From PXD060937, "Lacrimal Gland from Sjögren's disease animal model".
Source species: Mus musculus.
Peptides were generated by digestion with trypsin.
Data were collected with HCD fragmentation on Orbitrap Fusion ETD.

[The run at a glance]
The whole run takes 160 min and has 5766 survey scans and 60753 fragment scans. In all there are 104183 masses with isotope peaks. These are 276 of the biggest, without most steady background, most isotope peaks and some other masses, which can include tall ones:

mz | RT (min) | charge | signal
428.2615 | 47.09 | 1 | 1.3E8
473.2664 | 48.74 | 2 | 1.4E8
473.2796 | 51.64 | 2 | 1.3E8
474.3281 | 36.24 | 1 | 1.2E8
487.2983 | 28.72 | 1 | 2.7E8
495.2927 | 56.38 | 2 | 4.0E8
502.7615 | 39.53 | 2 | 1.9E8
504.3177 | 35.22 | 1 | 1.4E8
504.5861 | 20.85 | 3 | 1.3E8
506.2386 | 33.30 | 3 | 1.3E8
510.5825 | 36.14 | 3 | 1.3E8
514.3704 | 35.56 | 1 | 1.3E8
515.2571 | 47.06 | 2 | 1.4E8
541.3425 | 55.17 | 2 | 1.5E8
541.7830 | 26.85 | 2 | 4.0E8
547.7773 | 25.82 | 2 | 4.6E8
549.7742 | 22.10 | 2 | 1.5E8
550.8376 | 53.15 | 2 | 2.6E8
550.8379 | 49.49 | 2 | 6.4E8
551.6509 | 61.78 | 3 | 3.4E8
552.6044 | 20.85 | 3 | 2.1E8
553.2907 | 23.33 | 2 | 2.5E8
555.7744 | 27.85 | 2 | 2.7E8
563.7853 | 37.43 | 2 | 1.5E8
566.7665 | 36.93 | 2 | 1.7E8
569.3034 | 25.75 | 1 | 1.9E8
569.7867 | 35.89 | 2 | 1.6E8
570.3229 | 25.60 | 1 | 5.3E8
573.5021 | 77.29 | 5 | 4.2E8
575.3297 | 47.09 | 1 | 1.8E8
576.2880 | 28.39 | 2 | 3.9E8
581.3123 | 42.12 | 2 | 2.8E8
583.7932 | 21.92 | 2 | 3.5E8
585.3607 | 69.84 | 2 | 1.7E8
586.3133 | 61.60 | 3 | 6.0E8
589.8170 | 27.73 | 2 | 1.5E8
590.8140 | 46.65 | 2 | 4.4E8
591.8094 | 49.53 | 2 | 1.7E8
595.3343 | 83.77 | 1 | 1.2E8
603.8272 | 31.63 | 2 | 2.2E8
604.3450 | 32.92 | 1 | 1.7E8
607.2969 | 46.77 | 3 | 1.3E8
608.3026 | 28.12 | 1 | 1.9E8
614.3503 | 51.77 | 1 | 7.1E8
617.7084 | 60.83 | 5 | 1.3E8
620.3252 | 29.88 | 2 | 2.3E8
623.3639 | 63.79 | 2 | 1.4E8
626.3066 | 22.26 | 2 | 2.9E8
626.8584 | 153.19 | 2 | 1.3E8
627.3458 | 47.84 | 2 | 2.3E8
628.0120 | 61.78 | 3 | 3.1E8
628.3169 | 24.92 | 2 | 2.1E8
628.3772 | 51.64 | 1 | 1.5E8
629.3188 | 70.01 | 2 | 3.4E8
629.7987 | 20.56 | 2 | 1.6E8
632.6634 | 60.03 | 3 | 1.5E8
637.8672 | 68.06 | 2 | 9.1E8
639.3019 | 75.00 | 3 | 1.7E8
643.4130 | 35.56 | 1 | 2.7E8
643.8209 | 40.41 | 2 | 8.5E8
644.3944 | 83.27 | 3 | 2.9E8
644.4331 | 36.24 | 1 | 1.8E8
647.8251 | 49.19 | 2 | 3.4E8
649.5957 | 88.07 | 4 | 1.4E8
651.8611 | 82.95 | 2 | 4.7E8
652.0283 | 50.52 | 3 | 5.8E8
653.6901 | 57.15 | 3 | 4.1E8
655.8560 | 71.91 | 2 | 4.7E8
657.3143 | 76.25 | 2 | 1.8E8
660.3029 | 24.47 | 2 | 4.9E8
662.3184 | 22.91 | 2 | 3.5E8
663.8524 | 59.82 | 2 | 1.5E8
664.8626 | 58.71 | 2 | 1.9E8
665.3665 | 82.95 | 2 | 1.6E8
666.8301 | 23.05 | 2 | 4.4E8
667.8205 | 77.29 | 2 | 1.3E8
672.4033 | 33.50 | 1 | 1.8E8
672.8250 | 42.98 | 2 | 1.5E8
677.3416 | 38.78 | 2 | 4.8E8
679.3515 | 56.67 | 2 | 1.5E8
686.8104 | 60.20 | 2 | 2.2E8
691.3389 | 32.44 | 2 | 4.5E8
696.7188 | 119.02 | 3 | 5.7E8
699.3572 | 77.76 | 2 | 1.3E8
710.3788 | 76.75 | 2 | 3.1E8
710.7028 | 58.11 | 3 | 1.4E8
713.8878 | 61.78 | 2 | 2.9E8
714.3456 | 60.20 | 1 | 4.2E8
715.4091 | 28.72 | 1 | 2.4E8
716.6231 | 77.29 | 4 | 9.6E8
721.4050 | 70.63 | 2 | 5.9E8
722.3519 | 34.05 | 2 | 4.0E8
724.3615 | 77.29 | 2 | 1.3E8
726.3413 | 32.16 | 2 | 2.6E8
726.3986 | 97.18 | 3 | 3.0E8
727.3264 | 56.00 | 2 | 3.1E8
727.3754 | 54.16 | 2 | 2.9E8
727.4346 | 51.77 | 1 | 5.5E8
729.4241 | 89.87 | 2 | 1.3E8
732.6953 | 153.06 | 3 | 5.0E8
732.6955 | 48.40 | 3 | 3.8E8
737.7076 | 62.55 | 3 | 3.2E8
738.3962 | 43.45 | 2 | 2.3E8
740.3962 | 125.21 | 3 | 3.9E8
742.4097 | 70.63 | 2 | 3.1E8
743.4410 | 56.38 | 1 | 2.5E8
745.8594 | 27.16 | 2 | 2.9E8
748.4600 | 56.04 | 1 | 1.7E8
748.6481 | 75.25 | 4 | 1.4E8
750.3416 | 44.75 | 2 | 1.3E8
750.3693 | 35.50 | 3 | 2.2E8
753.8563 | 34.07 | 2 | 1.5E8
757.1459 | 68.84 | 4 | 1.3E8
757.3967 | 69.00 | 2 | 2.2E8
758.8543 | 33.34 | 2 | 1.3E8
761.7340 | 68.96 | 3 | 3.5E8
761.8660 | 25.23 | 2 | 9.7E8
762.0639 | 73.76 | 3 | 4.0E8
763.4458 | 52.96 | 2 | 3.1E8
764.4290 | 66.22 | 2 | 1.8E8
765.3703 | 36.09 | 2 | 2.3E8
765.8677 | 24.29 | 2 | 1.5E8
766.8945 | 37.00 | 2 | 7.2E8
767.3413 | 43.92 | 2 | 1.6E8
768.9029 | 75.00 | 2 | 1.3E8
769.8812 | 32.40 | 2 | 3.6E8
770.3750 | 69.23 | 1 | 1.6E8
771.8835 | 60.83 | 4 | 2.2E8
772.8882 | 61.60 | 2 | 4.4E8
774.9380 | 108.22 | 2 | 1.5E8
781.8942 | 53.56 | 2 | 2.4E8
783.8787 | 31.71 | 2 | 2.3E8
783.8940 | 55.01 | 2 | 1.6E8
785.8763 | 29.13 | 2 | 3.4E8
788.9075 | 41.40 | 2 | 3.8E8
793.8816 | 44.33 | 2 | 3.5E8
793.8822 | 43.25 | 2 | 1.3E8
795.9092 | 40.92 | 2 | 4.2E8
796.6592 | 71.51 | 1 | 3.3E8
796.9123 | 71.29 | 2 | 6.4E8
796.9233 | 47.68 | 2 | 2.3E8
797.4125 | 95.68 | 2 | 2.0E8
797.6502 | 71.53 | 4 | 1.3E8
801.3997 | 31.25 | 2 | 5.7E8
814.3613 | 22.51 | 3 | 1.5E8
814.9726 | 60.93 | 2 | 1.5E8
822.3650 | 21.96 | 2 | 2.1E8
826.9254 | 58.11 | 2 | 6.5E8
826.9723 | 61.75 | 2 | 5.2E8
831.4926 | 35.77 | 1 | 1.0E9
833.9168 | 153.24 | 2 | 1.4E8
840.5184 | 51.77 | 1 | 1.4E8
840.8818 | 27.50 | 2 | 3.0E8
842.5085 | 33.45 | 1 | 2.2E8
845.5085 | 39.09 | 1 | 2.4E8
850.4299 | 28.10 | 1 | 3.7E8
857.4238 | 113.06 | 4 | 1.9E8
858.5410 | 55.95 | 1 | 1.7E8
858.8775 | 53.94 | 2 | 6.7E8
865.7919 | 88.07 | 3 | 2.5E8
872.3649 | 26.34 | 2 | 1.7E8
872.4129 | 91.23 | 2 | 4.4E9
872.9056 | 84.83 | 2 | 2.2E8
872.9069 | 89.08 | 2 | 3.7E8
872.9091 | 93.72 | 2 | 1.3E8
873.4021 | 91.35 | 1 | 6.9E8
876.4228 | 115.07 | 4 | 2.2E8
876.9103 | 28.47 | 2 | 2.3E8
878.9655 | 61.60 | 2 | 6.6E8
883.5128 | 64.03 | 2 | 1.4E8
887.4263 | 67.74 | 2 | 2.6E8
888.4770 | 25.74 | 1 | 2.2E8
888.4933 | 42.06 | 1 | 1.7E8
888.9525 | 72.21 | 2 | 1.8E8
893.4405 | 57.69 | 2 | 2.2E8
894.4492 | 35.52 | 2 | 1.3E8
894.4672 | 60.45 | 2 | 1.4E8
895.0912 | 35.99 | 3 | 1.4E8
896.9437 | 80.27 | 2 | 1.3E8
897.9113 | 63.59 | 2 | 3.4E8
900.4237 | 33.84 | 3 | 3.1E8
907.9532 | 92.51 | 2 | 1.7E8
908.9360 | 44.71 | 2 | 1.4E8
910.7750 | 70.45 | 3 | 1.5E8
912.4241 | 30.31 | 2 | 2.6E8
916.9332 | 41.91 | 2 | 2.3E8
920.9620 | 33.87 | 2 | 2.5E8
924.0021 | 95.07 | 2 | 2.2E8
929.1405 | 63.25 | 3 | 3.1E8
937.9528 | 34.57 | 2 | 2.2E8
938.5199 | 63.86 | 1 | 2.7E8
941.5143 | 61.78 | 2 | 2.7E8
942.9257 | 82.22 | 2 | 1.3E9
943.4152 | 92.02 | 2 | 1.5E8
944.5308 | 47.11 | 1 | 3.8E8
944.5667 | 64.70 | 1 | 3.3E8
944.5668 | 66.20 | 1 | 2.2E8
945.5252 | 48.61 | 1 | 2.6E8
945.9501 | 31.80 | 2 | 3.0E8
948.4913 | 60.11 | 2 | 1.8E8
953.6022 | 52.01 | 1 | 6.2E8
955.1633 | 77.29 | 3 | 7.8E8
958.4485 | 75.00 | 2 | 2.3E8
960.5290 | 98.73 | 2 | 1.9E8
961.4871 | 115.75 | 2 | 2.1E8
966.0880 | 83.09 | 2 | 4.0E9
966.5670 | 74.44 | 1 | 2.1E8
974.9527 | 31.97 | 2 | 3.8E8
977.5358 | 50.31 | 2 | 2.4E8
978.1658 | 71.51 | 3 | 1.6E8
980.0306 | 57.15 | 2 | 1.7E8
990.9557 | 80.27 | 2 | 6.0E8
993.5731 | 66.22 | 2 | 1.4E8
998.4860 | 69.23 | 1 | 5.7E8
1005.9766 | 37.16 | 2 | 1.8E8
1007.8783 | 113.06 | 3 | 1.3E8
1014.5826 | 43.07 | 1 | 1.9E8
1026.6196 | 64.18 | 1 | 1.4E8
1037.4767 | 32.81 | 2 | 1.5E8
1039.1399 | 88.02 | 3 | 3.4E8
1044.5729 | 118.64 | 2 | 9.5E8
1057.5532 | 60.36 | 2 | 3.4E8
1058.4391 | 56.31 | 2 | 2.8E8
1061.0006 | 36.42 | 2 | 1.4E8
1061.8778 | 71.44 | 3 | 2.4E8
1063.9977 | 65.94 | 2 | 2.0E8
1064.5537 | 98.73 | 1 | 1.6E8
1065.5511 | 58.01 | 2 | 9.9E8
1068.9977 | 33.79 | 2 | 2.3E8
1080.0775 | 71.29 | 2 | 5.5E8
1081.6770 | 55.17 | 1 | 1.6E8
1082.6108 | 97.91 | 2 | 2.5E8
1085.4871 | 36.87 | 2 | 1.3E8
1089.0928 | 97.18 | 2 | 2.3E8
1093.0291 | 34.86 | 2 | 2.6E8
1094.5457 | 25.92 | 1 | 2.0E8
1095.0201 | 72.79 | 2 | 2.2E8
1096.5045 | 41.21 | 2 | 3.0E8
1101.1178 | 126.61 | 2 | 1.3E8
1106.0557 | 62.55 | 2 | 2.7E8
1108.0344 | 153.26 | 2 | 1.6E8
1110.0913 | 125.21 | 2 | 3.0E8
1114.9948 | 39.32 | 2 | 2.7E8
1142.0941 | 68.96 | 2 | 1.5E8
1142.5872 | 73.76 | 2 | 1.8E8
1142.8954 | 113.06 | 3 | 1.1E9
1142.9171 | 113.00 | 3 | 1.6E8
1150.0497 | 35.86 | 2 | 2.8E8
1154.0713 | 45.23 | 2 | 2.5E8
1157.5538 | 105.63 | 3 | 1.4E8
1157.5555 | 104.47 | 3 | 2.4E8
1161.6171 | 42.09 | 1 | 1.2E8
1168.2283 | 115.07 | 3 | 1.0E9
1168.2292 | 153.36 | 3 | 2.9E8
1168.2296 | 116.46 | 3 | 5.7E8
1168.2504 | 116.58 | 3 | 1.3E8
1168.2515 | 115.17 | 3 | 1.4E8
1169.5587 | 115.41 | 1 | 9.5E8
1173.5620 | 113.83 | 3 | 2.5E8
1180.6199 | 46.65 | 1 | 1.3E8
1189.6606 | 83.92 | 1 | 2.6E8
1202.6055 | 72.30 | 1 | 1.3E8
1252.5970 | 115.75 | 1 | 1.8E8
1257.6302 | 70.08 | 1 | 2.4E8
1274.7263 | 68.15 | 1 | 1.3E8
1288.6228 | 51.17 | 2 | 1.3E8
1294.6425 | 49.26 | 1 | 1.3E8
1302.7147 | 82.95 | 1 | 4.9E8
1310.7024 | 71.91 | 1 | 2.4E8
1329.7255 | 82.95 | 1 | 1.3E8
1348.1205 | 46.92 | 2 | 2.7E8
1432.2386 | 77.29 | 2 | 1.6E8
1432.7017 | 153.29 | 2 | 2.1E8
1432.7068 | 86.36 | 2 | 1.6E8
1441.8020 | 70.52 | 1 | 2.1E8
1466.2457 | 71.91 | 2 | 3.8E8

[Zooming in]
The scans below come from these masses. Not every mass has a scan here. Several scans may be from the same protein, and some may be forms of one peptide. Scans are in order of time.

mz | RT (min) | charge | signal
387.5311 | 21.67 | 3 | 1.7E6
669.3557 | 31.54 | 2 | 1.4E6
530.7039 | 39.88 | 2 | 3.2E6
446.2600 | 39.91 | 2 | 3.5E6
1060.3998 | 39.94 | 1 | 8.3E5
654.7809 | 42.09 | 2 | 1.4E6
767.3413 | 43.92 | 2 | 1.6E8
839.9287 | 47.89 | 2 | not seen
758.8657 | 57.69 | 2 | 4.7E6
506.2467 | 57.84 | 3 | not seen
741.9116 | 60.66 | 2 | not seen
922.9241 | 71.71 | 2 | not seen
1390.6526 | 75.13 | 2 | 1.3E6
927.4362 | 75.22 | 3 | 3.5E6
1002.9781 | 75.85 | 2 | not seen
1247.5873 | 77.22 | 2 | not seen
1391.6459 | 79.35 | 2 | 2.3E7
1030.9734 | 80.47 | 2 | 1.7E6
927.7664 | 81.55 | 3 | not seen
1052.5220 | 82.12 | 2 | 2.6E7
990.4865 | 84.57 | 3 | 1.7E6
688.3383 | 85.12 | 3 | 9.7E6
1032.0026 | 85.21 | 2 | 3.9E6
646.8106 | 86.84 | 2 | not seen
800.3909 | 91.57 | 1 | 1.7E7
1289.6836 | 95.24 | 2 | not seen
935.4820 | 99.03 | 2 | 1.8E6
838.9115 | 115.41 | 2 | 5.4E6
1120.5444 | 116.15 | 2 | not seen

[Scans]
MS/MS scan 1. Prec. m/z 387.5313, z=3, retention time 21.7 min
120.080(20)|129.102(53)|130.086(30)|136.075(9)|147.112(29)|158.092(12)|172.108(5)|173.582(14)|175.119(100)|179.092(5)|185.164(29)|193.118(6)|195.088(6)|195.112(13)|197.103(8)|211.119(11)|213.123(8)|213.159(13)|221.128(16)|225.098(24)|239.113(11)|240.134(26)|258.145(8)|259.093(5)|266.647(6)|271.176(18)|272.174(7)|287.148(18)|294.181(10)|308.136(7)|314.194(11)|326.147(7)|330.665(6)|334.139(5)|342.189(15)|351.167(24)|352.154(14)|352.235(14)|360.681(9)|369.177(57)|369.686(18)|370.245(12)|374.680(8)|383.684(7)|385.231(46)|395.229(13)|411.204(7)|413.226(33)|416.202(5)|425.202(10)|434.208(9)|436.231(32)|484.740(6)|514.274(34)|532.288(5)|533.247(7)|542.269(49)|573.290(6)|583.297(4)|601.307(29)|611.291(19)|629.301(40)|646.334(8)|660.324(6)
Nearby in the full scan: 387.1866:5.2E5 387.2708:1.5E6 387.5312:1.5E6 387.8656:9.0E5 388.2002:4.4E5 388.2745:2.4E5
Labelled peaks: 129.102 (y1-H2O), 629.301 (b5), 514.274 (b4), 130.086 (y1-NH3), 601.307 (a5), 147.112 (y1), 240.134 (b2-NH3), 120.080 (b2-H2O 2+), 611.291 (b5-H2O), 395.229 (y3), 374.680 (b6-H2O 2+), 383.684 (b6 2+), 266.647 (y4 2+), 532.288 (y4)
Candidates: {"QKAWDHFTK": 0.90}
Source protein: Ecto-NOX disulfide-thiol exchanger 2 (Enox2, Q8R0Z2)

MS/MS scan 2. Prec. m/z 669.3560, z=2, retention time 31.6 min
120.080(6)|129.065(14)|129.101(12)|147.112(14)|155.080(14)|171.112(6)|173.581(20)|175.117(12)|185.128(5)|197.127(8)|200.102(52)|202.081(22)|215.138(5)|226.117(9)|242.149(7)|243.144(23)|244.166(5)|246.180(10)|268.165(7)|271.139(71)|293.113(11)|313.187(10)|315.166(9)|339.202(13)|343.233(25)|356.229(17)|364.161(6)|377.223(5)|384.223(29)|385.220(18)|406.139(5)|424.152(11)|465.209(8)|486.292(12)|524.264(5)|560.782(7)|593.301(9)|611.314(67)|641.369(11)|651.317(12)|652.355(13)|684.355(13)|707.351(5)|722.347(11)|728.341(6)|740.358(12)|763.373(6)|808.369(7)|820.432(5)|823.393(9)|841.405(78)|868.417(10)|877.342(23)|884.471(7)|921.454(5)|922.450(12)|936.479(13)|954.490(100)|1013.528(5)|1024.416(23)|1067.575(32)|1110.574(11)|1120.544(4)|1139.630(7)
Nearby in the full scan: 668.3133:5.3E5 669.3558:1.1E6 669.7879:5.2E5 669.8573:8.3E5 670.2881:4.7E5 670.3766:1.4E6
Labelled peaks: 954.490 (y8), 841.405 (y7), 271.139 (b4), 611.314 (y5), 200.102 (b3), 1067.575 (y9), 384.223 (b5), 243.144 (a4), 385.220 (y3), 356.229 (a5), 147.112 (y1), 129.065 (b2), 936.479 (y8-H2O), 740.358 (y6), 129.101 (y1-H2O), 722.347 (y6-H2O), 823.393 (y7-H2O), 593.301 (y5-H2O), 197.127 (IT-H2O internal), 465.209 (PEHT internal), 364.161 (PEH internal), 215.138 (IT internal), 185.128 (AI internal)
Candidates: {"GAAAIITEPEHTK": 0.99}
Source protein: Protein RCC2 (Rcc2, Q8BK67)

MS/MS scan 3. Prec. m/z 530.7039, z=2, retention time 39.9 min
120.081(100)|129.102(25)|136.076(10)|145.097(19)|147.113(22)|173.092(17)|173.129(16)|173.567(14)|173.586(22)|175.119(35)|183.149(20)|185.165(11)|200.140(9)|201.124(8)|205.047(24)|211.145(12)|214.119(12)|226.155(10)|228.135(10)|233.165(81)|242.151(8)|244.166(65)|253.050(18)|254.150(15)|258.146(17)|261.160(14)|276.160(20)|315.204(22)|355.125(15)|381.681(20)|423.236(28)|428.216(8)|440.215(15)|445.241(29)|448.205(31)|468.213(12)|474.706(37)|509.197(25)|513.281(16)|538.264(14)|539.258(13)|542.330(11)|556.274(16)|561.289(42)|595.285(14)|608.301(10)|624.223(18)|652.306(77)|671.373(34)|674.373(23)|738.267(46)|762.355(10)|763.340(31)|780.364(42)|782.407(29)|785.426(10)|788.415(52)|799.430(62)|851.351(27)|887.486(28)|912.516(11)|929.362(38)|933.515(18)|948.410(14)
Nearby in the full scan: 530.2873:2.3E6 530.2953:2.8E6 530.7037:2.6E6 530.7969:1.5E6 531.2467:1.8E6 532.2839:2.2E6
Labelled peaks: 120.081 (Imm-F), 652.306 (y6), 780.364 (y7), 929.362 (y8), 175.119 (y1), 763.340 (y7-NH3), 423.236 (y3), 381.681 (y7-H2O 2+), 253.050 (a2), 538.264 (y4), 595.285 (y5), 762.355 (y7-H2O)
Candidates: {"MC[Methylthio]QGGDFTR": 0.99}
Source protein: Peptidyl-prolyl cis-trans isomerase A (Ppia, P17742)

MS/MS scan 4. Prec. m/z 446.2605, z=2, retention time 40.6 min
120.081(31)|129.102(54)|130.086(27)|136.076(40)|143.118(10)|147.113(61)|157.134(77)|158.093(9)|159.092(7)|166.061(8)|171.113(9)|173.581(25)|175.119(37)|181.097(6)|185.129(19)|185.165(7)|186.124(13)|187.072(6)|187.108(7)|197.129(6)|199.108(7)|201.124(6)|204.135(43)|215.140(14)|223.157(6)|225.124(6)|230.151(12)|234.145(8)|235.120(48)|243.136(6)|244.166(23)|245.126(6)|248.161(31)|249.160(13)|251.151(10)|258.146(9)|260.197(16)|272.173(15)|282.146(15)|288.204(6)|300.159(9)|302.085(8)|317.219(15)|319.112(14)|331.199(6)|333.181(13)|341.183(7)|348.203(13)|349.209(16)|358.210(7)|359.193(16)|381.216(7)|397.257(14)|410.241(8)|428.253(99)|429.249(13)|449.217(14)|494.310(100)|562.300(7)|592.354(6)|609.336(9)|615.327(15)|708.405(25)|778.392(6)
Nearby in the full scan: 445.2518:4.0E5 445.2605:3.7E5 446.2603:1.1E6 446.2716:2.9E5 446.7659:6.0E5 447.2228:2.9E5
Labelled peaks: no ion series assigned
Candidates: none found

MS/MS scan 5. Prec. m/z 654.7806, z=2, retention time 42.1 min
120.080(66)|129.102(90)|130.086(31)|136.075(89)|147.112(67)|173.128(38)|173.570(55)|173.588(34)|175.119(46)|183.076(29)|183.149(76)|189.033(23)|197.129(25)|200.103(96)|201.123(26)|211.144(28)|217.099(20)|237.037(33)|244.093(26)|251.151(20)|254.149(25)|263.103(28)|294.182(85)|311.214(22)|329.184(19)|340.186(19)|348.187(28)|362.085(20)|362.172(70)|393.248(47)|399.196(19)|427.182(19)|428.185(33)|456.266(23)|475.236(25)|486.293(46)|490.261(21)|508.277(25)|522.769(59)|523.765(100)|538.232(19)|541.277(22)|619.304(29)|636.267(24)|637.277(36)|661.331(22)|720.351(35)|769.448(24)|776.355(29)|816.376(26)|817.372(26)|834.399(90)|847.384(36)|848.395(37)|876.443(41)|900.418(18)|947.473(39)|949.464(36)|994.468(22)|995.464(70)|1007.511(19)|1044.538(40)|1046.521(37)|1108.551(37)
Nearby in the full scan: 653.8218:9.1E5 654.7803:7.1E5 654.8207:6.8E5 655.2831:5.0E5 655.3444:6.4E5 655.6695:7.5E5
Labelled peaks: 129.102 (y1-H2O), 834.399 (y8), 147.112 (y1), 522.769 (y10 2+), 1044.538 (y10), 947.473 (y9), 720.351 (y7), 237.037 (a2), 130.086 (y1-NH3), 619.304 (y6), 348.187 (y3), 817.372 (y8-NH3), 816.376 (y8-H2O), 490.261 (y5), 362.085 (b3), 329.184 (LNT internal)
Candidates: {"DC[Methylthio]PLNTEAASNK": 0.99}
Source protein: AP-1 complex subunit beta-1 (Ap1b1, O35643)

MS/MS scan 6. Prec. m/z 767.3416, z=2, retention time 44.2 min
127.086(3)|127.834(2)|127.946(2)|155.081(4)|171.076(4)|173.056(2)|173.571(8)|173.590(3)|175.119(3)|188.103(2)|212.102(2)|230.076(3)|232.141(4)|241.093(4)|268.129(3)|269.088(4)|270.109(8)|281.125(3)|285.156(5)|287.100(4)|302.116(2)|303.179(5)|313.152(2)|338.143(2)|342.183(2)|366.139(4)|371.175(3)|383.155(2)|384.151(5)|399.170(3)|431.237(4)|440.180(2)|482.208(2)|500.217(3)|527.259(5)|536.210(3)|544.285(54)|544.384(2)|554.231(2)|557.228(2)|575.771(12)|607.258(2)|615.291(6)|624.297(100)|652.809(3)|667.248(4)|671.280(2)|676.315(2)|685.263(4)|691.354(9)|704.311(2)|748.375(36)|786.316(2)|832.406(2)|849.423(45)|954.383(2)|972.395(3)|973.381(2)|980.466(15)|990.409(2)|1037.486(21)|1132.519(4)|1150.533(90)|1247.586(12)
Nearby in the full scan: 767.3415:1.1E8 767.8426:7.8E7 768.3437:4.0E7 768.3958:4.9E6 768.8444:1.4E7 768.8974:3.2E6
Labelled peaks: 748.375 (y7), 691.354 (y6), 175.119 (y1), 212.102 (b3), 786.316 (b8), 671.280 (b14-H2O 2+)
Candidates: {"GGPDDRGMGGSRESR": 0.90}
Source protein: Eukaryotic translation initiation factor 4H (Eif4h, Q9WUK2)

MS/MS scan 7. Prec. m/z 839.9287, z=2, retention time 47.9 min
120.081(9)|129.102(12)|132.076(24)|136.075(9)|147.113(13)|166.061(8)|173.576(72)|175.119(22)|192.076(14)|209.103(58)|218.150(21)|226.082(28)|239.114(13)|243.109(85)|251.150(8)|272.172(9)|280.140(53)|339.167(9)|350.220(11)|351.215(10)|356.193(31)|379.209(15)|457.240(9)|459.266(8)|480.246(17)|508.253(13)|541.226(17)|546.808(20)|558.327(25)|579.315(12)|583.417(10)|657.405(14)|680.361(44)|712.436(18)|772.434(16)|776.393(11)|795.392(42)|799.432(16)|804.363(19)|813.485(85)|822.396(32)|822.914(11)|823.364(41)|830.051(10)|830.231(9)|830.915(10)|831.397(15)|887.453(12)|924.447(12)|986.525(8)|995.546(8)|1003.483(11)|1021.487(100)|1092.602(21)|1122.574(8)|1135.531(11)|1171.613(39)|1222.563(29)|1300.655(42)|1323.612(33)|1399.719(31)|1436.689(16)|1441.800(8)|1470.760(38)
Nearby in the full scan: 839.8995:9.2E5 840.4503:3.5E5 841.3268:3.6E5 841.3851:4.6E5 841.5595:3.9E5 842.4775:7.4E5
Labelled peaks: 209.103 (b2), 280.140 (b3), 1300.655 (y12), 795.392 (y15-H2O 2+), 1171.613 (y11), 1470.760 (y14), 1399.719 (y13), 558.327 (y5), 175.119 (y1), 772.434 (y7), 379.209 (b4), 657.405 (y6), 508.253 (b5), 887.453 (y8), 830.915 (precursor-H2O 2+), 351.215 (a4), 459.266 (y4), 986.525 (y9)
Candidates: {"AHAVEGQVDDVVGNLR": 0.99}
Source protein: Laminin subunit beta-3 (Lamb3, Q61087)

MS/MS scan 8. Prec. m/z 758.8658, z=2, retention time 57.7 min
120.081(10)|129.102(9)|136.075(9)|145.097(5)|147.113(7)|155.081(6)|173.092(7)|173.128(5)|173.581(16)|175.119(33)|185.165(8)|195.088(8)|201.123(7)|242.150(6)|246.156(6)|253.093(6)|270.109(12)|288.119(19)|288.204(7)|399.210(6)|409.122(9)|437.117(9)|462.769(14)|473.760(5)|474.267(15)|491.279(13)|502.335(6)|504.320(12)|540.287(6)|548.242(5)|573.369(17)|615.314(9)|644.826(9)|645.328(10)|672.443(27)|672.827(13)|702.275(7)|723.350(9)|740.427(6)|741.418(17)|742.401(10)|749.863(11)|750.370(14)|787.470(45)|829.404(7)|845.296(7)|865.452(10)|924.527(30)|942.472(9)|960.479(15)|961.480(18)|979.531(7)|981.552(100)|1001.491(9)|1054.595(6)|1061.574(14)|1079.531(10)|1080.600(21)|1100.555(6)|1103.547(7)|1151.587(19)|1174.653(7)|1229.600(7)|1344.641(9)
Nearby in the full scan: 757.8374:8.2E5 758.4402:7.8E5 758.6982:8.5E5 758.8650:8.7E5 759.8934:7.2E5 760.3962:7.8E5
Labelled peaks: 981.552 (y9), 787.470 (y7), 175.119 (y1), 924.527 (y8), 672.443 (y6), 288.119 (b3), 573.369 (y5), 462.769 (y8 2+), 750.370 (precursor-H2O 2+ M+1), 491.279 (y9 2+), 672.827 (y12 2+), 270.109 (b3-H2O), 749.863 (precursor-H2O 2+), 437.117 (b4), 1344.641 (y12), 723.350 (y13 2+), 615.314 (y11 2+), 409.122 (a4), 195.088 (GH internal), 173.092 (b2), 845.296 (b8), 288.204 (y2), 253.093 (HD internal), 502.335 (y4), 155.081 (b2-H2O), 145.097 (a2)
Candidates: {"ATDC[Methylthio]VGHDVATLLR": 0.99}
Source protein: Isoform HK1 of Hexokinase-1 (Hk1, P17710-3) (or a close relative)

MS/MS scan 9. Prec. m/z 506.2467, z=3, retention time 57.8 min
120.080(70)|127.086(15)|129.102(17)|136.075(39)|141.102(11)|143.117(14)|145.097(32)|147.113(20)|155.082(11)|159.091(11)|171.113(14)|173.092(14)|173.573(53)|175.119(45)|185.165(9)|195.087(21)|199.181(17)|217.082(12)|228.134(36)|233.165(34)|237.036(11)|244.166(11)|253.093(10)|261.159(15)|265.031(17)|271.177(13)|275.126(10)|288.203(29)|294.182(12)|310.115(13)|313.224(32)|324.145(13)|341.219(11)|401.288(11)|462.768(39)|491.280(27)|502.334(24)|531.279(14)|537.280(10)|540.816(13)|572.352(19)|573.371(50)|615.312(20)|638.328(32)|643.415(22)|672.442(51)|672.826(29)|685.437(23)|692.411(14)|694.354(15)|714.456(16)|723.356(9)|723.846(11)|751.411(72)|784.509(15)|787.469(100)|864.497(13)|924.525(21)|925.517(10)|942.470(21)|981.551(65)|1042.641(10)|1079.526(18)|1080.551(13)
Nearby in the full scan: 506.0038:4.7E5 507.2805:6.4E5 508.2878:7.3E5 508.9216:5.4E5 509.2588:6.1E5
Same neutral mass as scan 8, at another charge and at about the same time. The peaks in common include scan 8's y7, y8, y8 2+, y9, y9 2+, y11 2+, y12 2+ and y13 2+.
Labelled peaks: 787.469 (y7), 981.551 (y9), 672.442 (y6), 573.371 (y5), 175.119 (y1), 462.768 (y8 2+), 145.097 (a2), 288.203 (y2), 672.826 (y12 2+), 491.280 (y9 2+), 502.334 (y4), 195.087 (GH internal), 924.525 (y8), 615.312 (y11 2+), 265.031 (DC[Methylthio] internal), 173.092 (b2), 171.113 (VA internal), 143.117 (VA-CO internal), 540.816 (y10 2+), 310.115 (GHD internal), 271.177 (y2-NH3), 217.082 (TD internal), 237.036 (DC[Methylthio]-CO internal), 401.288 (y3), 155.082 (b2-H2O), 253.093 (HD internal), 723.356 (y13 2+)
Candidates: {"ATDC[Methylthio]VGHDVATLLR": 0.99}
Source protein: Isoform HK1 of Hexokinase-1 (Hk1, P17710-3) (or a close relative)

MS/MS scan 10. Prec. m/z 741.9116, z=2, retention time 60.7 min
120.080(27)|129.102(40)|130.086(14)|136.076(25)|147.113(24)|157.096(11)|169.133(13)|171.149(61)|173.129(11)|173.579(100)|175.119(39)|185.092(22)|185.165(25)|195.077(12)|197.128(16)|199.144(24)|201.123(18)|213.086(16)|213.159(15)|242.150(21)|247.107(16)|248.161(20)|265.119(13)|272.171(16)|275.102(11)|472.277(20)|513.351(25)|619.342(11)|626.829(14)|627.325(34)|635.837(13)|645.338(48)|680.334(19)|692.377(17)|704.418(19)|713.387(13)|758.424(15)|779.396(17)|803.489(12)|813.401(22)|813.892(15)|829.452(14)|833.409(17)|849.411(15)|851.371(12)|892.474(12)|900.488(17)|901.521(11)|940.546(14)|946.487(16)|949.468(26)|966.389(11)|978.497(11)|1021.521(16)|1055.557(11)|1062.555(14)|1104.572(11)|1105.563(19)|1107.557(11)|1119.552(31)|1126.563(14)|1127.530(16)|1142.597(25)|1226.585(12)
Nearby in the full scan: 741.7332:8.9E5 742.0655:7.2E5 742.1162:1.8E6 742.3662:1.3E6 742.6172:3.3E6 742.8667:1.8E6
Labelled peaks: 129.102 (y1-H2O), 627.325 (y11-NH3 2+), 1142.597 (y10), 185.165 (a2), 147.113 (y1), 248.161 (y2), 1105.563 (b10-NH3), 704.418 (y6), 680.334 (b6), 692.377 (y12 2+), 779.396 (b7), 1021.521 (b9), 213.159 (b2), 940.546 (y8), 130.086 (y1-NH3), 626.829 (y11-H2O 2+), 635.837 (y11 2+), 803.489 (y7), 892.474 (b8), 1055.557 (y9), 1104.572 (b10-H2O)
Candidates: {"VLQSDHVIETLTK": 0.99}
Source protein: Unconventional myosin-Ic (Myo1c, Q9WTI7)

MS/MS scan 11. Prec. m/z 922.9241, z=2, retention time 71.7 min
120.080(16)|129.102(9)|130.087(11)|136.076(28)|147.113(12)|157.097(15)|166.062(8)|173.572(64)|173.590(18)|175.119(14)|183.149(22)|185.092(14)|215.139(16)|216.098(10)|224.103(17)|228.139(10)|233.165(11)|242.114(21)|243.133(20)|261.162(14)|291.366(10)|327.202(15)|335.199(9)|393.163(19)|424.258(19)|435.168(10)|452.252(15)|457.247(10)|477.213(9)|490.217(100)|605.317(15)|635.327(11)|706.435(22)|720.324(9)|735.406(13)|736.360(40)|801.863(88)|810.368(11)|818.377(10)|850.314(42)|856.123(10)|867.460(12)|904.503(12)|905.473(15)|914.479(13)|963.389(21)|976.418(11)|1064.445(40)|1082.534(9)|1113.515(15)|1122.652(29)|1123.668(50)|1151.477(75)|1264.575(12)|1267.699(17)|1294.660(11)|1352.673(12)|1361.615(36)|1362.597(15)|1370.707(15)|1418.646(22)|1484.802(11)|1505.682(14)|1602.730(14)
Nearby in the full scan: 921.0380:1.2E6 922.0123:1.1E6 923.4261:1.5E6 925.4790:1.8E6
Labelled peaks: 490.217 (y4), 801.863 (y15 2+), 1151.477 (y10), 850.314 (y7), 1064.445 (y9), 1361.615 (y12), 1418.646 (y13), 963.389 (y8), 242.114 (PSG internal), 243.133 (b2), 393.163 (y3), 224.103 (PSG-H2O internal), 215.139 (a2), 452.252 (PSGPI internal), 157.097 (PS-CO internal), 185.092 (PS internal), 1505.682 (y14), 1602.730 (y15), 1264.575 (y11), 147.113 (y1), 130.087 (y1-NH3), 129.102 (y1-H2O)
Candidates: {"LEPSGPISTINPC[Methylthio]PPC[Methylthio]K": 0.99}
Source protein: MAb 110 heavy chain (HC, A0A0F7QZE4)

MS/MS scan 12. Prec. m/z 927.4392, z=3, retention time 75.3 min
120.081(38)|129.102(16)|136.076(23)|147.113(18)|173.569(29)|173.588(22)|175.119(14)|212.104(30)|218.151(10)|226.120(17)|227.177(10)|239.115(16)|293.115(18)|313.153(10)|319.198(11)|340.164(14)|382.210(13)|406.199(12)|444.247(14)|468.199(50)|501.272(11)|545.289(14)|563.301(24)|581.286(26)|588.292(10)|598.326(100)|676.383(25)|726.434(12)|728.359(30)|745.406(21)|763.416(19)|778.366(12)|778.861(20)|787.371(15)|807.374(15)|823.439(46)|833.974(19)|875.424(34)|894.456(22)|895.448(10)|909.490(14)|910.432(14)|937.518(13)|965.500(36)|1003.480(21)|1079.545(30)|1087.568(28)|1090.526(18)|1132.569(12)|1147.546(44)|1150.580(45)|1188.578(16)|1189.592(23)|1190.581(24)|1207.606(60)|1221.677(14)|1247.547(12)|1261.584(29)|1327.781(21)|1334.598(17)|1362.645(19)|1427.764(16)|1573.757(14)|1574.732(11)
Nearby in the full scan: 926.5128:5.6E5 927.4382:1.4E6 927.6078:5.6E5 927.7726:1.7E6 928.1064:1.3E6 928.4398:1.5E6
Labelled peaks: 1207.606 (b13), 468.199 (y4), 1150.580 (b12), 1147.546 (y10), 120.081 (Imm-F), 965.500 (b10), 875.424 (y7), 728.359 (y6), 212.104 (PN internal), 1079.545 (b11), 1261.584 (y11), 581.286 (y5), 676.383 (b7), 1190.581 (b13-NH3), 563.301 (b6), 1189.592 (b13-H2O), 894.456 (b9), 745.406 (b8-H2O), 1003.480 (y8), 778.861 (y14-NH3 2+), 763.416 (b8), 1362.645 (y12), 1090.526 (y9), 147.113 (y1), 226.120 (AGP internal), 129.102 (y1-H2O), 239.115 (b2), 787.371 (y14 2+), 807.374 (y15-NH3 2+), 1573.757 (y14), 545.289 (b6-H2O), 340.164 (NAGP internal), 382.210 (b8 2+), 778.366 (y14-H2O 2+), 1132.569 (b12-H2O), 319.198 (y3), 218.151 (y2), 227.177 (IL internal), 313.153 (PNT internal)
Candidates: {"HTGPGILSMANAGPNTNGSQFFIC[Methylthio]TAK": 0.99}
Source protein: Peptidyl-prolyl cis-trans isomerase A (Ppia, P17742)

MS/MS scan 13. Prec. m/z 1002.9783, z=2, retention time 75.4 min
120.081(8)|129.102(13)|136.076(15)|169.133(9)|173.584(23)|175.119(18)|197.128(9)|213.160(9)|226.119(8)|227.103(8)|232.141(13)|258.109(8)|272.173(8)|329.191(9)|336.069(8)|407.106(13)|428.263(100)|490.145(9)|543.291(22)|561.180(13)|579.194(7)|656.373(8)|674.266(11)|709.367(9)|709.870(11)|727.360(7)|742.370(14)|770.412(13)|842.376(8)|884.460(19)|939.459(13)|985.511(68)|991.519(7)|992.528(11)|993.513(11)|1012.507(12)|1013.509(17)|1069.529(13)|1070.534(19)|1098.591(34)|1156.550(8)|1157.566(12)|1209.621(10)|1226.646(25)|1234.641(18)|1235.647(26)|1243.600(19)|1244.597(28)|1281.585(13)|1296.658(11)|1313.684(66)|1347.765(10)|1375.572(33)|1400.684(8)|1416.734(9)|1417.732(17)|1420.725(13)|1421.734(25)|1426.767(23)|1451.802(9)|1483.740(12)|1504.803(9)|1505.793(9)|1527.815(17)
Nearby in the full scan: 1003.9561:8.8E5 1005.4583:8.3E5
Labelled peaks: 428.263 (y4), 985.511 (y9), 1313.684 (y12), 1098.591 (y10), 1226.646 (y11), 1426.767 (y13), 543.291 (y5), 884.460 (y8), 175.119 (y1), 1527.815 (y14), 407.106 (b4), 770.412 (y7), 561.180 (b6-H2O), 232.141 (y2), 1296.658 (y12-NH3), 674.266 (b7-H2O), 1209.621 (y11-NH3), 169.133 (PV-CO internal), 197.128 (PV internal), 336.069 (C[Methylthio]AD internal), 258.109 (ADA internal), 656.373 (y6), 579.194 (b6)
Candidates: {"AC[Methylthio]ADATLSQITNNIDPVGR": 0.98}
Source protein: Guanine nucleotide-binding protein G(I)/G(S)/G(T) subunit beta-1 (Gnb1, P62874)

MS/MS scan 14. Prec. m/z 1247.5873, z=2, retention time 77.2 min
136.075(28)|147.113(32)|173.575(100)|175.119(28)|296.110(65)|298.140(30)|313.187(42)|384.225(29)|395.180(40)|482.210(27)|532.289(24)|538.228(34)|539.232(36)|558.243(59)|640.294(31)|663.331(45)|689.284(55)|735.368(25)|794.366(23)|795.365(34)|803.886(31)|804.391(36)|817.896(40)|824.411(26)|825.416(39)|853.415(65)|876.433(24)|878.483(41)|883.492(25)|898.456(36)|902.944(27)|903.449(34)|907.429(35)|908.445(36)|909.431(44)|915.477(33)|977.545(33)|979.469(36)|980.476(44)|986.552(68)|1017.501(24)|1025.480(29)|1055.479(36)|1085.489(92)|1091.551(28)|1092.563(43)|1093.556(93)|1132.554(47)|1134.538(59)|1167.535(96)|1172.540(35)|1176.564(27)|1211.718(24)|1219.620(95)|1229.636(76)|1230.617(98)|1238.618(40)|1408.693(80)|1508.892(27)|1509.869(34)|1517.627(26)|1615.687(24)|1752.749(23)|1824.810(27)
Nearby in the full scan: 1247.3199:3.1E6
Labelled peaks: 1085.489 (y9), 1408.693 (b13), 853.415 (b16 2+), 296.110 (y2), 558.243 (y4), 689.284 (y5), 313.187 (b3), 878.483 (b8), 395.180 (y3), 817.896 (b15 2+), 1055.479 (y18 2+), 903.449 (b17 2+ M+1), 147.113 (y1), 298.140 (PEA internal), 384.225 (b4), 136.075 (Imm-Y), 902.944 (b17 2+), 1615.687 (y14), 1752.749 (y15)
Candidates: {"VVNAPIFHVNSDDPEAVMYVC[Methylthio]K at M+1": 0.99}
Source protein: 2-oxoglutarate dehydrogenase complex component E1 (Ogdh, Q60597)

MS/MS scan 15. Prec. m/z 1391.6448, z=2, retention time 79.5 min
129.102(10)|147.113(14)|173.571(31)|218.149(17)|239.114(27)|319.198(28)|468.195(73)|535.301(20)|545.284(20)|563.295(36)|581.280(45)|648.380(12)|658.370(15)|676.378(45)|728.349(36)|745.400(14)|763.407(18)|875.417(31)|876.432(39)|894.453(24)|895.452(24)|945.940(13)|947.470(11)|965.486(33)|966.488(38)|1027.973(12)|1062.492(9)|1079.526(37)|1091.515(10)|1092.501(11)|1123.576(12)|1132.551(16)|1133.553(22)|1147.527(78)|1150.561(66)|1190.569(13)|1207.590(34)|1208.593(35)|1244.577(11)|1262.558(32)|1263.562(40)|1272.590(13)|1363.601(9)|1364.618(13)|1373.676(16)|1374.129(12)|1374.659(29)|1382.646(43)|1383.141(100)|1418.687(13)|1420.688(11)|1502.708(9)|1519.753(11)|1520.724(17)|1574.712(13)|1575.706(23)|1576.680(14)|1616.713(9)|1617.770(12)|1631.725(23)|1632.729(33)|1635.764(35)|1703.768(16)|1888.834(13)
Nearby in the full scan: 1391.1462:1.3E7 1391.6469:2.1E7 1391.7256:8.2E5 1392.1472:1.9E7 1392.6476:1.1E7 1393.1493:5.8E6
Relative to scan 12, this peptide measures about 1.98 Da heavier. Shared peaks include scan 12's b9, b10, b11, b12, b13, y1, y2 and y3. Shifted by that mass: scan 12's y9 to 1092.501, y11 to 1263.562, y12 to 1364.618, y14 to 1575.706.
Labelled peaks: 1383.141 (precursor-NH3 2+), 1150.561 (b12), 676.378 (b7), 1382.646 (precursor-H2O 2+), 1263.562 (y11), 876.432 (b9-H2O), 966.488 (b10 M+1), 1079.526 (b11), 563.295 (b6), 1208.593 (b13 M+1), 1207.590 (b13), 965.486 (b10), 1632.729 (y15), 319.198 (y3), 239.114 (b2), 895.452 (b9 M+1), 894.453 (b9), 1575.706 (y14), 1133.553 (b12-NH3), 535.301 (a6), 545.284 (b6-H2O), 763.407 (b8), 218.149 (y2), 1703.768 (y16), 1132.551 (b12-H2O), 658.370 (b7-H2O), 745.400 (b8-H2O), 147.113 (y1), 1418.687 (b15), 1272.590 (y25 2+), 1190.569 (b13-NH3), 1888.834 (y18), 1364.618 (y12), 648.380 (a7), 947.470 (b10-H2O), 1092.501 (y9), 1519.753 (b16), 129.102 (y1-H2O), 1091.515 (b22-H2O 2+), 1502.708 (b16-NH3), 1062.492 (b11-NH3)
Candidates: {"HTGPGILSMANAGPNTNGSQFFIC[Trioxidation]TAK": 0.80}
Source protein: Peptidyl-prolyl cis-trans isomerase A (Ppia, P17742), if the peptide is right

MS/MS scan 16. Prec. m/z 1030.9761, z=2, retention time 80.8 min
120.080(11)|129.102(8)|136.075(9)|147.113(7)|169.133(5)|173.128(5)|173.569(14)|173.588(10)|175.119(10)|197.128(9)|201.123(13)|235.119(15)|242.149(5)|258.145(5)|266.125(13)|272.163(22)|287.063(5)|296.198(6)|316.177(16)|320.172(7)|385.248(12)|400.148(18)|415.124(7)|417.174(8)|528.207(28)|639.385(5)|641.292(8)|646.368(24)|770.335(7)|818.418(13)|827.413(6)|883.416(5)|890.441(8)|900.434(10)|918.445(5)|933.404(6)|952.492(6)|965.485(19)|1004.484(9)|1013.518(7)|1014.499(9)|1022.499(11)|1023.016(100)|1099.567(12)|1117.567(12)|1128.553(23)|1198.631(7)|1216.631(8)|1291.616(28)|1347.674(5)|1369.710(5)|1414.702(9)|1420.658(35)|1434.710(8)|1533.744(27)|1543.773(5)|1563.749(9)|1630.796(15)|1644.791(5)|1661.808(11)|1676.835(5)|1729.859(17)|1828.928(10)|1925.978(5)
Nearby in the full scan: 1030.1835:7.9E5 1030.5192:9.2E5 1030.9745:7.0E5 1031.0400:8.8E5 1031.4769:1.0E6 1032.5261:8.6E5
Labelled peaks: 1420.658 (y11), 1291.616 (y10), 528.207 (b4), 1533.744 (y12), 646.368 (y5), 1128.553 (y9), 965.485 (y8), 400.148 (b3), 818.418 (y7), 1661.808 (y13), 120.080 (Imm-F), 175.119 (y1), 136.075 (Imm-Y), 641.292 (b5), 770.335 (b6), 415.124 (C[Methylthio]HQ internal), 933.404 (b7)
Candidates: {"IC[Methylthio]HQIEYYFGDFNLPR": 0.99}
Source protein: Lupus La protein homolog (Ssb, P32067)
Probable co-eluting peptide: SLAILESMVLNSHDLYQK [z=2] - 147.113 (y1), 201.123 (b2), 272.163 (b3), 385.248 (b4), 890.441 (y7), 1004.484 (y8), 1117.567 (y9), 1216.631 (y10), 1347.674 (y11), 1434.710 (y12), 1563.749 (y13), 1676.835 (y14)

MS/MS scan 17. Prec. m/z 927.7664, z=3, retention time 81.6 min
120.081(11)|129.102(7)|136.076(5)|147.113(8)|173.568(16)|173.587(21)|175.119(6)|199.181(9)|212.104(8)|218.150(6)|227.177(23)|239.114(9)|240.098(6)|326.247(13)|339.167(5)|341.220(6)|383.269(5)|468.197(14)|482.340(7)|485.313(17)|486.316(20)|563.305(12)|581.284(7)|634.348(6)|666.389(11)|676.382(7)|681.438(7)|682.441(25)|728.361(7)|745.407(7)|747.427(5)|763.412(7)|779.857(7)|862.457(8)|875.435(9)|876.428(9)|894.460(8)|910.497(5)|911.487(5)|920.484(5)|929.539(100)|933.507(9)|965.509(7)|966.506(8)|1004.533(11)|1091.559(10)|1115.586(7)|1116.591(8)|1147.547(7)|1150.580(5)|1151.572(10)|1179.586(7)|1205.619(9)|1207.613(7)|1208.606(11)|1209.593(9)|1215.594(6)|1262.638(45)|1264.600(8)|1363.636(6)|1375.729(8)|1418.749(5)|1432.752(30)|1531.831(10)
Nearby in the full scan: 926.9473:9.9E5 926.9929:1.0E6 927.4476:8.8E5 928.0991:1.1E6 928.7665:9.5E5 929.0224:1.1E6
Relative to scan 12, this peptide measures about 0.98 Da heavier. Shared peaks include scan 12's b13, y1, y2, y4, y5, y6, y7 and y10. Shifted by that mass: scan 12's y12 to 1363.636.
Labelled peaks: 468.197 (y4), 563.305 (b6), 120.081 (Imm-F), 876.428 (b9-H2O), 875.435 (y7), 239.114 (b2), 966.506 (b10 M+1), 894.460 (b9), 147.113 (y1), 129.102 (y1-H2O), 965.509 (b10), 728.361 (y6), 745.407 (b8-H2O), 763.412 (b8), 676.382 (b7), 1147.547 (y10), 1207.613 (b13), 581.284 (y5), 218.150 (y2), 1363.636 (y12), 1150.580 (b12)
Candidates: {"HTGPGILSMANAGPNTN[Deamidated]GSQFFIC[Methylthio]TAK": 0.70, "HTGPGILSMANAGPN[Deamidated]TNGSQFFIC[Methylthio]TAK": 0.15}
These differ only in where the modification sits.
Source protein: Peptidyl-prolyl cis-trans isomerase A (Ppia, P17742), if the peptide is right

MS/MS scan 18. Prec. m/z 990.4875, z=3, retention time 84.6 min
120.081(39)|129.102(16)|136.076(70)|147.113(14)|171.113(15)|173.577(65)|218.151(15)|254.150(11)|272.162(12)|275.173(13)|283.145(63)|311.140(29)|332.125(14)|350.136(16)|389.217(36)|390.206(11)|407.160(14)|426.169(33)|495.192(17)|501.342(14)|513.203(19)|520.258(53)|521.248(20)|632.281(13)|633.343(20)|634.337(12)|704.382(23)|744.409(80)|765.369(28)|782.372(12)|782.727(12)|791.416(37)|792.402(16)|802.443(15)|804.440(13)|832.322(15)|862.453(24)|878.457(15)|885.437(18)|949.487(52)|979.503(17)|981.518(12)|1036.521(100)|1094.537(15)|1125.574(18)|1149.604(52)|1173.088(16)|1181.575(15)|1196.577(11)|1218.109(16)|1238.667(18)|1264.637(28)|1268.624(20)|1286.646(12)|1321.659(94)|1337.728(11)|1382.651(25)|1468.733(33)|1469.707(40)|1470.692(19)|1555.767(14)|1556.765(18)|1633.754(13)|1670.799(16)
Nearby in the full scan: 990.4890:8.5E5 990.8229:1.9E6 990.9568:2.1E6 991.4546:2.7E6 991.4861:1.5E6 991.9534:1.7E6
Labelled peaks: 136.076 (Imm-Y), 765.369 (y7), 1382.651 (y14), 1238.667 (b12), 1125.574 (b11), 979.503 (y9), 129.102 (y1-H2O), 878.457 (y8), 218.151 (y2), 171.113 (b2), 1094.537 (y10), 1181.575 (y11), 147.113 (y1), 501.342 (y5), 275.173 (y3), 272.162 (b3), 254.150 (b3-H2O), 1337.728 (b13)
Candidates: {"IGTYTGPLQHGIVYSGGSSDTIC[Methylthio]DLLGAK": 0.99}
Source protein: Cytosolic purine 5'-nucleotidase (Nt5c2, Q3V1L4)
Probable co-eluting peptide: YFDSFGDLSSASAIMGNAK [z=2] - 311.140 (b2), 389.217 (y4), 426.169 (b3), 513.203 (b4), 520.258 (y5), 633.343 (y6), 704.382 (y7), 791.416 (y8), 832.322 (b7), 862.453 (y9), 949.487 (y10), 1036.521 (y11), 1149.604 (y12)

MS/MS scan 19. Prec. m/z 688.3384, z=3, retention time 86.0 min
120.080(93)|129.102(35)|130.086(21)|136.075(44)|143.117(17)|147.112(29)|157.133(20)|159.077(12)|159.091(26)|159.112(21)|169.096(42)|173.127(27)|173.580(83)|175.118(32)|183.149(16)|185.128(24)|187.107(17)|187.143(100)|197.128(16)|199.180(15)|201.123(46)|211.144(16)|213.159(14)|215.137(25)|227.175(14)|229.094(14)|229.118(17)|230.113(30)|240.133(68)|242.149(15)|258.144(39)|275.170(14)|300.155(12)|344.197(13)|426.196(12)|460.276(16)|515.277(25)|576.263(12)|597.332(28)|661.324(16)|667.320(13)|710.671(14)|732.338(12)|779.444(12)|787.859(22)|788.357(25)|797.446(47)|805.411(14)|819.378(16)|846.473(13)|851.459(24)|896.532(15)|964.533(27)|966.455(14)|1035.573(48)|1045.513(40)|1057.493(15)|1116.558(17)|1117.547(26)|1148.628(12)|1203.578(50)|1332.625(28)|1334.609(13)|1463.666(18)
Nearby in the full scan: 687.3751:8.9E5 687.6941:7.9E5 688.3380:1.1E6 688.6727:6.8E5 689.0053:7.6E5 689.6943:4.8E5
Labelled peaks: 240.133 (b3-H2O), 1203.578 (y11), 797.446 (y7), 169.096 (b2-H2O), 1045.513 (y9), 258.144 (b3), 129.102 (y1-H2O), 147.112 (y1), 1332.625 (y12), 597.332 (y5), 788.357 (y14-NH3 2+ M+1), 787.859 (y14-NH3 2+), 159.112 (a2), 130.086 (y1-NH3), 1463.666 (y13), 1116.558 (y10), 187.107 (b2), 460.276 (y4), 896.532 (y8), 779.444 (y7-H2O), 732.338 (y13 2+)
Candidates: {"VSALTQMESAC[Methylthio]VSIHEALK": 0.99}
Source protein: Transmembrane emp24 domain-containing protein 7 (Tmed7, D3YZZ5)

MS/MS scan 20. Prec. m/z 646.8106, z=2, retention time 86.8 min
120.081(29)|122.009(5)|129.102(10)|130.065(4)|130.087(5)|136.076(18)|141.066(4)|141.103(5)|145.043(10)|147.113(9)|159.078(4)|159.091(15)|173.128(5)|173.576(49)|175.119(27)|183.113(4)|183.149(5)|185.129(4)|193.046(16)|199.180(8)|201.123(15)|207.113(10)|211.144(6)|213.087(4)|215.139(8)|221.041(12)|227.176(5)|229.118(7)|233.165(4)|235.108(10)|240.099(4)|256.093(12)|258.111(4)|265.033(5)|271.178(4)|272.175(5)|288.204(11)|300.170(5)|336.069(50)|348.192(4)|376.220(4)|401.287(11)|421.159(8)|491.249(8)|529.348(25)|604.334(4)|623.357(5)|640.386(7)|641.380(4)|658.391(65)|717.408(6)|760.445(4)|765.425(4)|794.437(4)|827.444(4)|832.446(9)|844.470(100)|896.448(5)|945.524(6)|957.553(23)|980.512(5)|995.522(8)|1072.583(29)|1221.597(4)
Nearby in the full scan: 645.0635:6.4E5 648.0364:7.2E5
Labelled peaks: 844.470 (y6), 658.391 (y5), 336.069 (b3), 1072.583 (y8), 175.119 (y1), 529.348 (y4), 957.553 (y7), 193.046 (a2), 159.091 (Imm-W), 201.123 (DL-CO internal), 221.041 (b2), 401.287 (y3), 288.204 (y2), 199.180 (IL-CO internal), 640.386 (y5-H2O), 229.118 (DL internal), 265.033 (C[Methylthio]D internal), 300.170 (LW internal), 272.175 (LW-CO internal), 227.176 (IL internal), 240.099 (EQ-H2O internal), 258.111 (EQ internal), 827.444 (y6-NH3), 271.178 (y2-NH3)
Candidates: {"AC[Methylthio]DLWEQILR": 0.99}
Source protein: Tetratricopeptide repeat protein 38 (Ttc38, A3KMP2)

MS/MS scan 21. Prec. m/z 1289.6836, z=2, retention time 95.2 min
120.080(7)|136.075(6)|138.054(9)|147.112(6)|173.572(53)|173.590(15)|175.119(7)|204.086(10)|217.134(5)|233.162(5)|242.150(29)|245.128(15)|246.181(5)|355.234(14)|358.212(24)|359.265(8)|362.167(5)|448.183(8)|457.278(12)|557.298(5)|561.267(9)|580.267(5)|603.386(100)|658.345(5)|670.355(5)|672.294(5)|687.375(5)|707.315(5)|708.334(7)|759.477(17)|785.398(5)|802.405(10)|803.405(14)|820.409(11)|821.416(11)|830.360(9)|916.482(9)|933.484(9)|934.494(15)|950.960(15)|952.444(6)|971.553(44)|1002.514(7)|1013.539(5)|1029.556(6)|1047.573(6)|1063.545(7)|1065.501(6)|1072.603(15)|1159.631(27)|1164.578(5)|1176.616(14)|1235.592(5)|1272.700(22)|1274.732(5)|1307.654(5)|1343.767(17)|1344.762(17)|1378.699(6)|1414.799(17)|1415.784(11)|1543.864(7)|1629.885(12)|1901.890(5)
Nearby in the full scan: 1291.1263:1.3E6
Labelled peaks: 603.386 (y5), 971.553 (y9), 242.150 (b2), 1159.631 (y11), 358.212 (PFI internal), 1344.762 (y13 M+1), 1414.799 (y14), 759.477 (y7), 1343.767 (y13), 1072.603 (y10), 245.128 (PF internal), 355.234 (b3), 457.278 (VPFI internal), 1629.885 (y16), 802.405 (b7), 359.265 (y3), 448.183 (FGQD internal), 120.080 (Imm-F), 147.112 (y1), 217.134 (PF-CO internal), 1164.578 (b10), 1235.592 (b11), 246.181 (y2), 670.355 (b6-NH3), 687.375 (b6)
Candidates: {"LQLFGQDFSQAALSTPDGVPFIVK": 0.99}
Source protein: Rho GTPase-activating protein 45 (Arhgap45, Q3TBD2)

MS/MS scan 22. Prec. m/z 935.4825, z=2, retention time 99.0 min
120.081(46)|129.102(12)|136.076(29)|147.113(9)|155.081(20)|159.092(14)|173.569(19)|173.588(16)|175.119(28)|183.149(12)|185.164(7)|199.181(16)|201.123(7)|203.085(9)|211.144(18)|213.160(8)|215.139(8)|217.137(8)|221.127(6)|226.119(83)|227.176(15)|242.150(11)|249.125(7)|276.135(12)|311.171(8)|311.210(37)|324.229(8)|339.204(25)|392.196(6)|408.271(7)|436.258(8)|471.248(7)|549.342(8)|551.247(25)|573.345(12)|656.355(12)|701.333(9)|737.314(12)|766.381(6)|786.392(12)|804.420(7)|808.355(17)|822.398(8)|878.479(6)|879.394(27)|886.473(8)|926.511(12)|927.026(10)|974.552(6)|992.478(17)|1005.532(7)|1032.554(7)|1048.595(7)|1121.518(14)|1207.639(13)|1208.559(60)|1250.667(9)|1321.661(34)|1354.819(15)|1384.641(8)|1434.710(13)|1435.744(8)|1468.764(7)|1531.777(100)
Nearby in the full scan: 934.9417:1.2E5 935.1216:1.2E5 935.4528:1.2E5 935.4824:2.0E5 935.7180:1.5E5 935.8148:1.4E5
Labelled peaks: 1531.777 (y14), 226.119 (b3), 1208.559 (y11), 311.210 (a4), 175.119 (y1), 879.394 (y8), 551.247 (y4), 339.204 (b4), 155.081 (b2), 211.144 (LP internal), 992.478 (y9), 808.355 (y7), 199.181 (LL-CO internal), 227.176 (LL internal), 1121.518 (y10), 1434.710 (y13), 737.314 (y6), 183.149 (LP-CO internal), 242.150 (GAL internal), 436.258 (b5), 324.229 (LPL internal), 549.342 (b6), 201.123 (LS internal), 766.381 (y14 2+)
Candidates: {"PGALPLLSELAAADNC[Methylthio]LR": 0.99}
Source protein: Leucine-rich repeat-containing protein 47 (Lrrc47, Q505F5)

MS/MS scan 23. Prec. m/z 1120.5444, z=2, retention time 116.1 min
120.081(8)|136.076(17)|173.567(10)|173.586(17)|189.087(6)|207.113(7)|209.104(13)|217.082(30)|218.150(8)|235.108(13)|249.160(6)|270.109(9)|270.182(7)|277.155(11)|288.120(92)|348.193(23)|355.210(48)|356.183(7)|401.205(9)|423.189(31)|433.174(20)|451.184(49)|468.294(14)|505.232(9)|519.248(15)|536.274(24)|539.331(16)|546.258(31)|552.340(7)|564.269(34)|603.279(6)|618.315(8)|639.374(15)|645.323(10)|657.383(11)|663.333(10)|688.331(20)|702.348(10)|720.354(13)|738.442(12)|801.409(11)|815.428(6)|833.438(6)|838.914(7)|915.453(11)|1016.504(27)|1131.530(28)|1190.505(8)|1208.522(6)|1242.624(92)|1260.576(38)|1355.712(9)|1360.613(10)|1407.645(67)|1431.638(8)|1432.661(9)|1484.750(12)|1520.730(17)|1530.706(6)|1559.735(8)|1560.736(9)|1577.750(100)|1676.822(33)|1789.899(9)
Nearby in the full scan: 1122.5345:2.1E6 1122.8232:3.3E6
Labelled peaks: no ion series assigned
Candidates: no reliable match

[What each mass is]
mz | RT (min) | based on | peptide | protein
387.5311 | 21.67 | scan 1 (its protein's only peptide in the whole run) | QKAWDHFTK | Enox2 (rests on one peptide)
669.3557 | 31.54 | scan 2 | GAAAIITEPEHTK | Rcc2
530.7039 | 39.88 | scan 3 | MC[Methylthio]QGGDFTR | Ppia
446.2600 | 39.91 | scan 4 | unassigned | -
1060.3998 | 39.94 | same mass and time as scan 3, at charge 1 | MC[Methylthio]QGGDFTR | Ppia
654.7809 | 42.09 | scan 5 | DC[Methylthio]PLNTEAASNK | Ap1b1
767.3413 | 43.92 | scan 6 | GGPDDRGMGGSRESR | Eif4h
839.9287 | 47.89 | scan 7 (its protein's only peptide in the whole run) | AHAVEGQVDDVVGNLR | Lamb3 (rests on one peptide)
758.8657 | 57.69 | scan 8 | ATDC[Methylthio]VGHDVATLLR | Hk1 (or a close relative)
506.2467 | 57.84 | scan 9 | ATDC[Methylthio]VGHDVATLLR | Hk1 (or a close relative)
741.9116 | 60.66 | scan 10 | VLQSDHVIETLTK | Myo1c
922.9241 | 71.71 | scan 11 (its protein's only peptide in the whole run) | LEPSGPISTINPC[Methylthio]PPC[Methylthio]K | MAb 110 heavy chain (A0A0F7QZE4) (rests on one peptide)
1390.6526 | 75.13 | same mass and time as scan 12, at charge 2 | HTGPGILSMANAGPNTNGSQFFIC[Methylthio]TAK | Ppia
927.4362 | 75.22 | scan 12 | HTGPGILSMANAGPNTNGSQFFIC[Methylthio]TAK | Ppia
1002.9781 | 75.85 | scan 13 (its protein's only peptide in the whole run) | AC[Methylthio]ADATLSQITNNIDPVGR | Gnb1 (rests on one peptide)
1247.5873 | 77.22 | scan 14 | VVNAPIFHVNSDDPEAVMYVC[Methylthio]K at M+1 | Ogdh
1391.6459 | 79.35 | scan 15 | HTGPGILSMANAGPNTNGSQFFIC[Trioxidation]TAK (uncertain) | Ppia, if the peptide is right
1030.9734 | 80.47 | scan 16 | IC[Methylthio]HQIEYYFGDFNLPR | Ssb
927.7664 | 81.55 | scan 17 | HTGPGILSMANAGPNTN[Deamidated]GSQFFIC[Methylthio]TAK (uncertain) | Ppia, if the peptide is right
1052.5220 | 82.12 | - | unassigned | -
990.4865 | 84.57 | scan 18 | IGTYTGPLQHGIVYSGGSSDTIC[Methylthio]DLLGAK | Nt5c2
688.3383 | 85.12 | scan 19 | VSALTQMESAC[Methylthio]VSIHEALK | Tmed7
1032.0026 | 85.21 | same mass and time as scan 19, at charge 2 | VSALTQMESAC[Methylthio]VSIHEALK | Tmed7
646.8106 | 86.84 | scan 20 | AC[Methylthio]DLWEQILR | Ttc38
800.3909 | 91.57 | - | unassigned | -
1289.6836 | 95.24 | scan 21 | LQLFGQDFSQAALSTPDGVPFIVK | Arhgap45
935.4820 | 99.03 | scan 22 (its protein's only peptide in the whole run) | PGALPLLSELAAADNC[Methylthio]LR | Lrrc47 (rests on one peptide)
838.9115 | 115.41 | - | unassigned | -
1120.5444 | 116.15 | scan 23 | unassigned | -

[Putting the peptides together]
- Scans 3 and 12: 2 peptides of Peptidyl-prolyl cis-trans isomerase A (Ppia, P17742). These scans cover residues 61-69 and 92-118 of its 164 residues. Scans 15 and 17 may belong here too.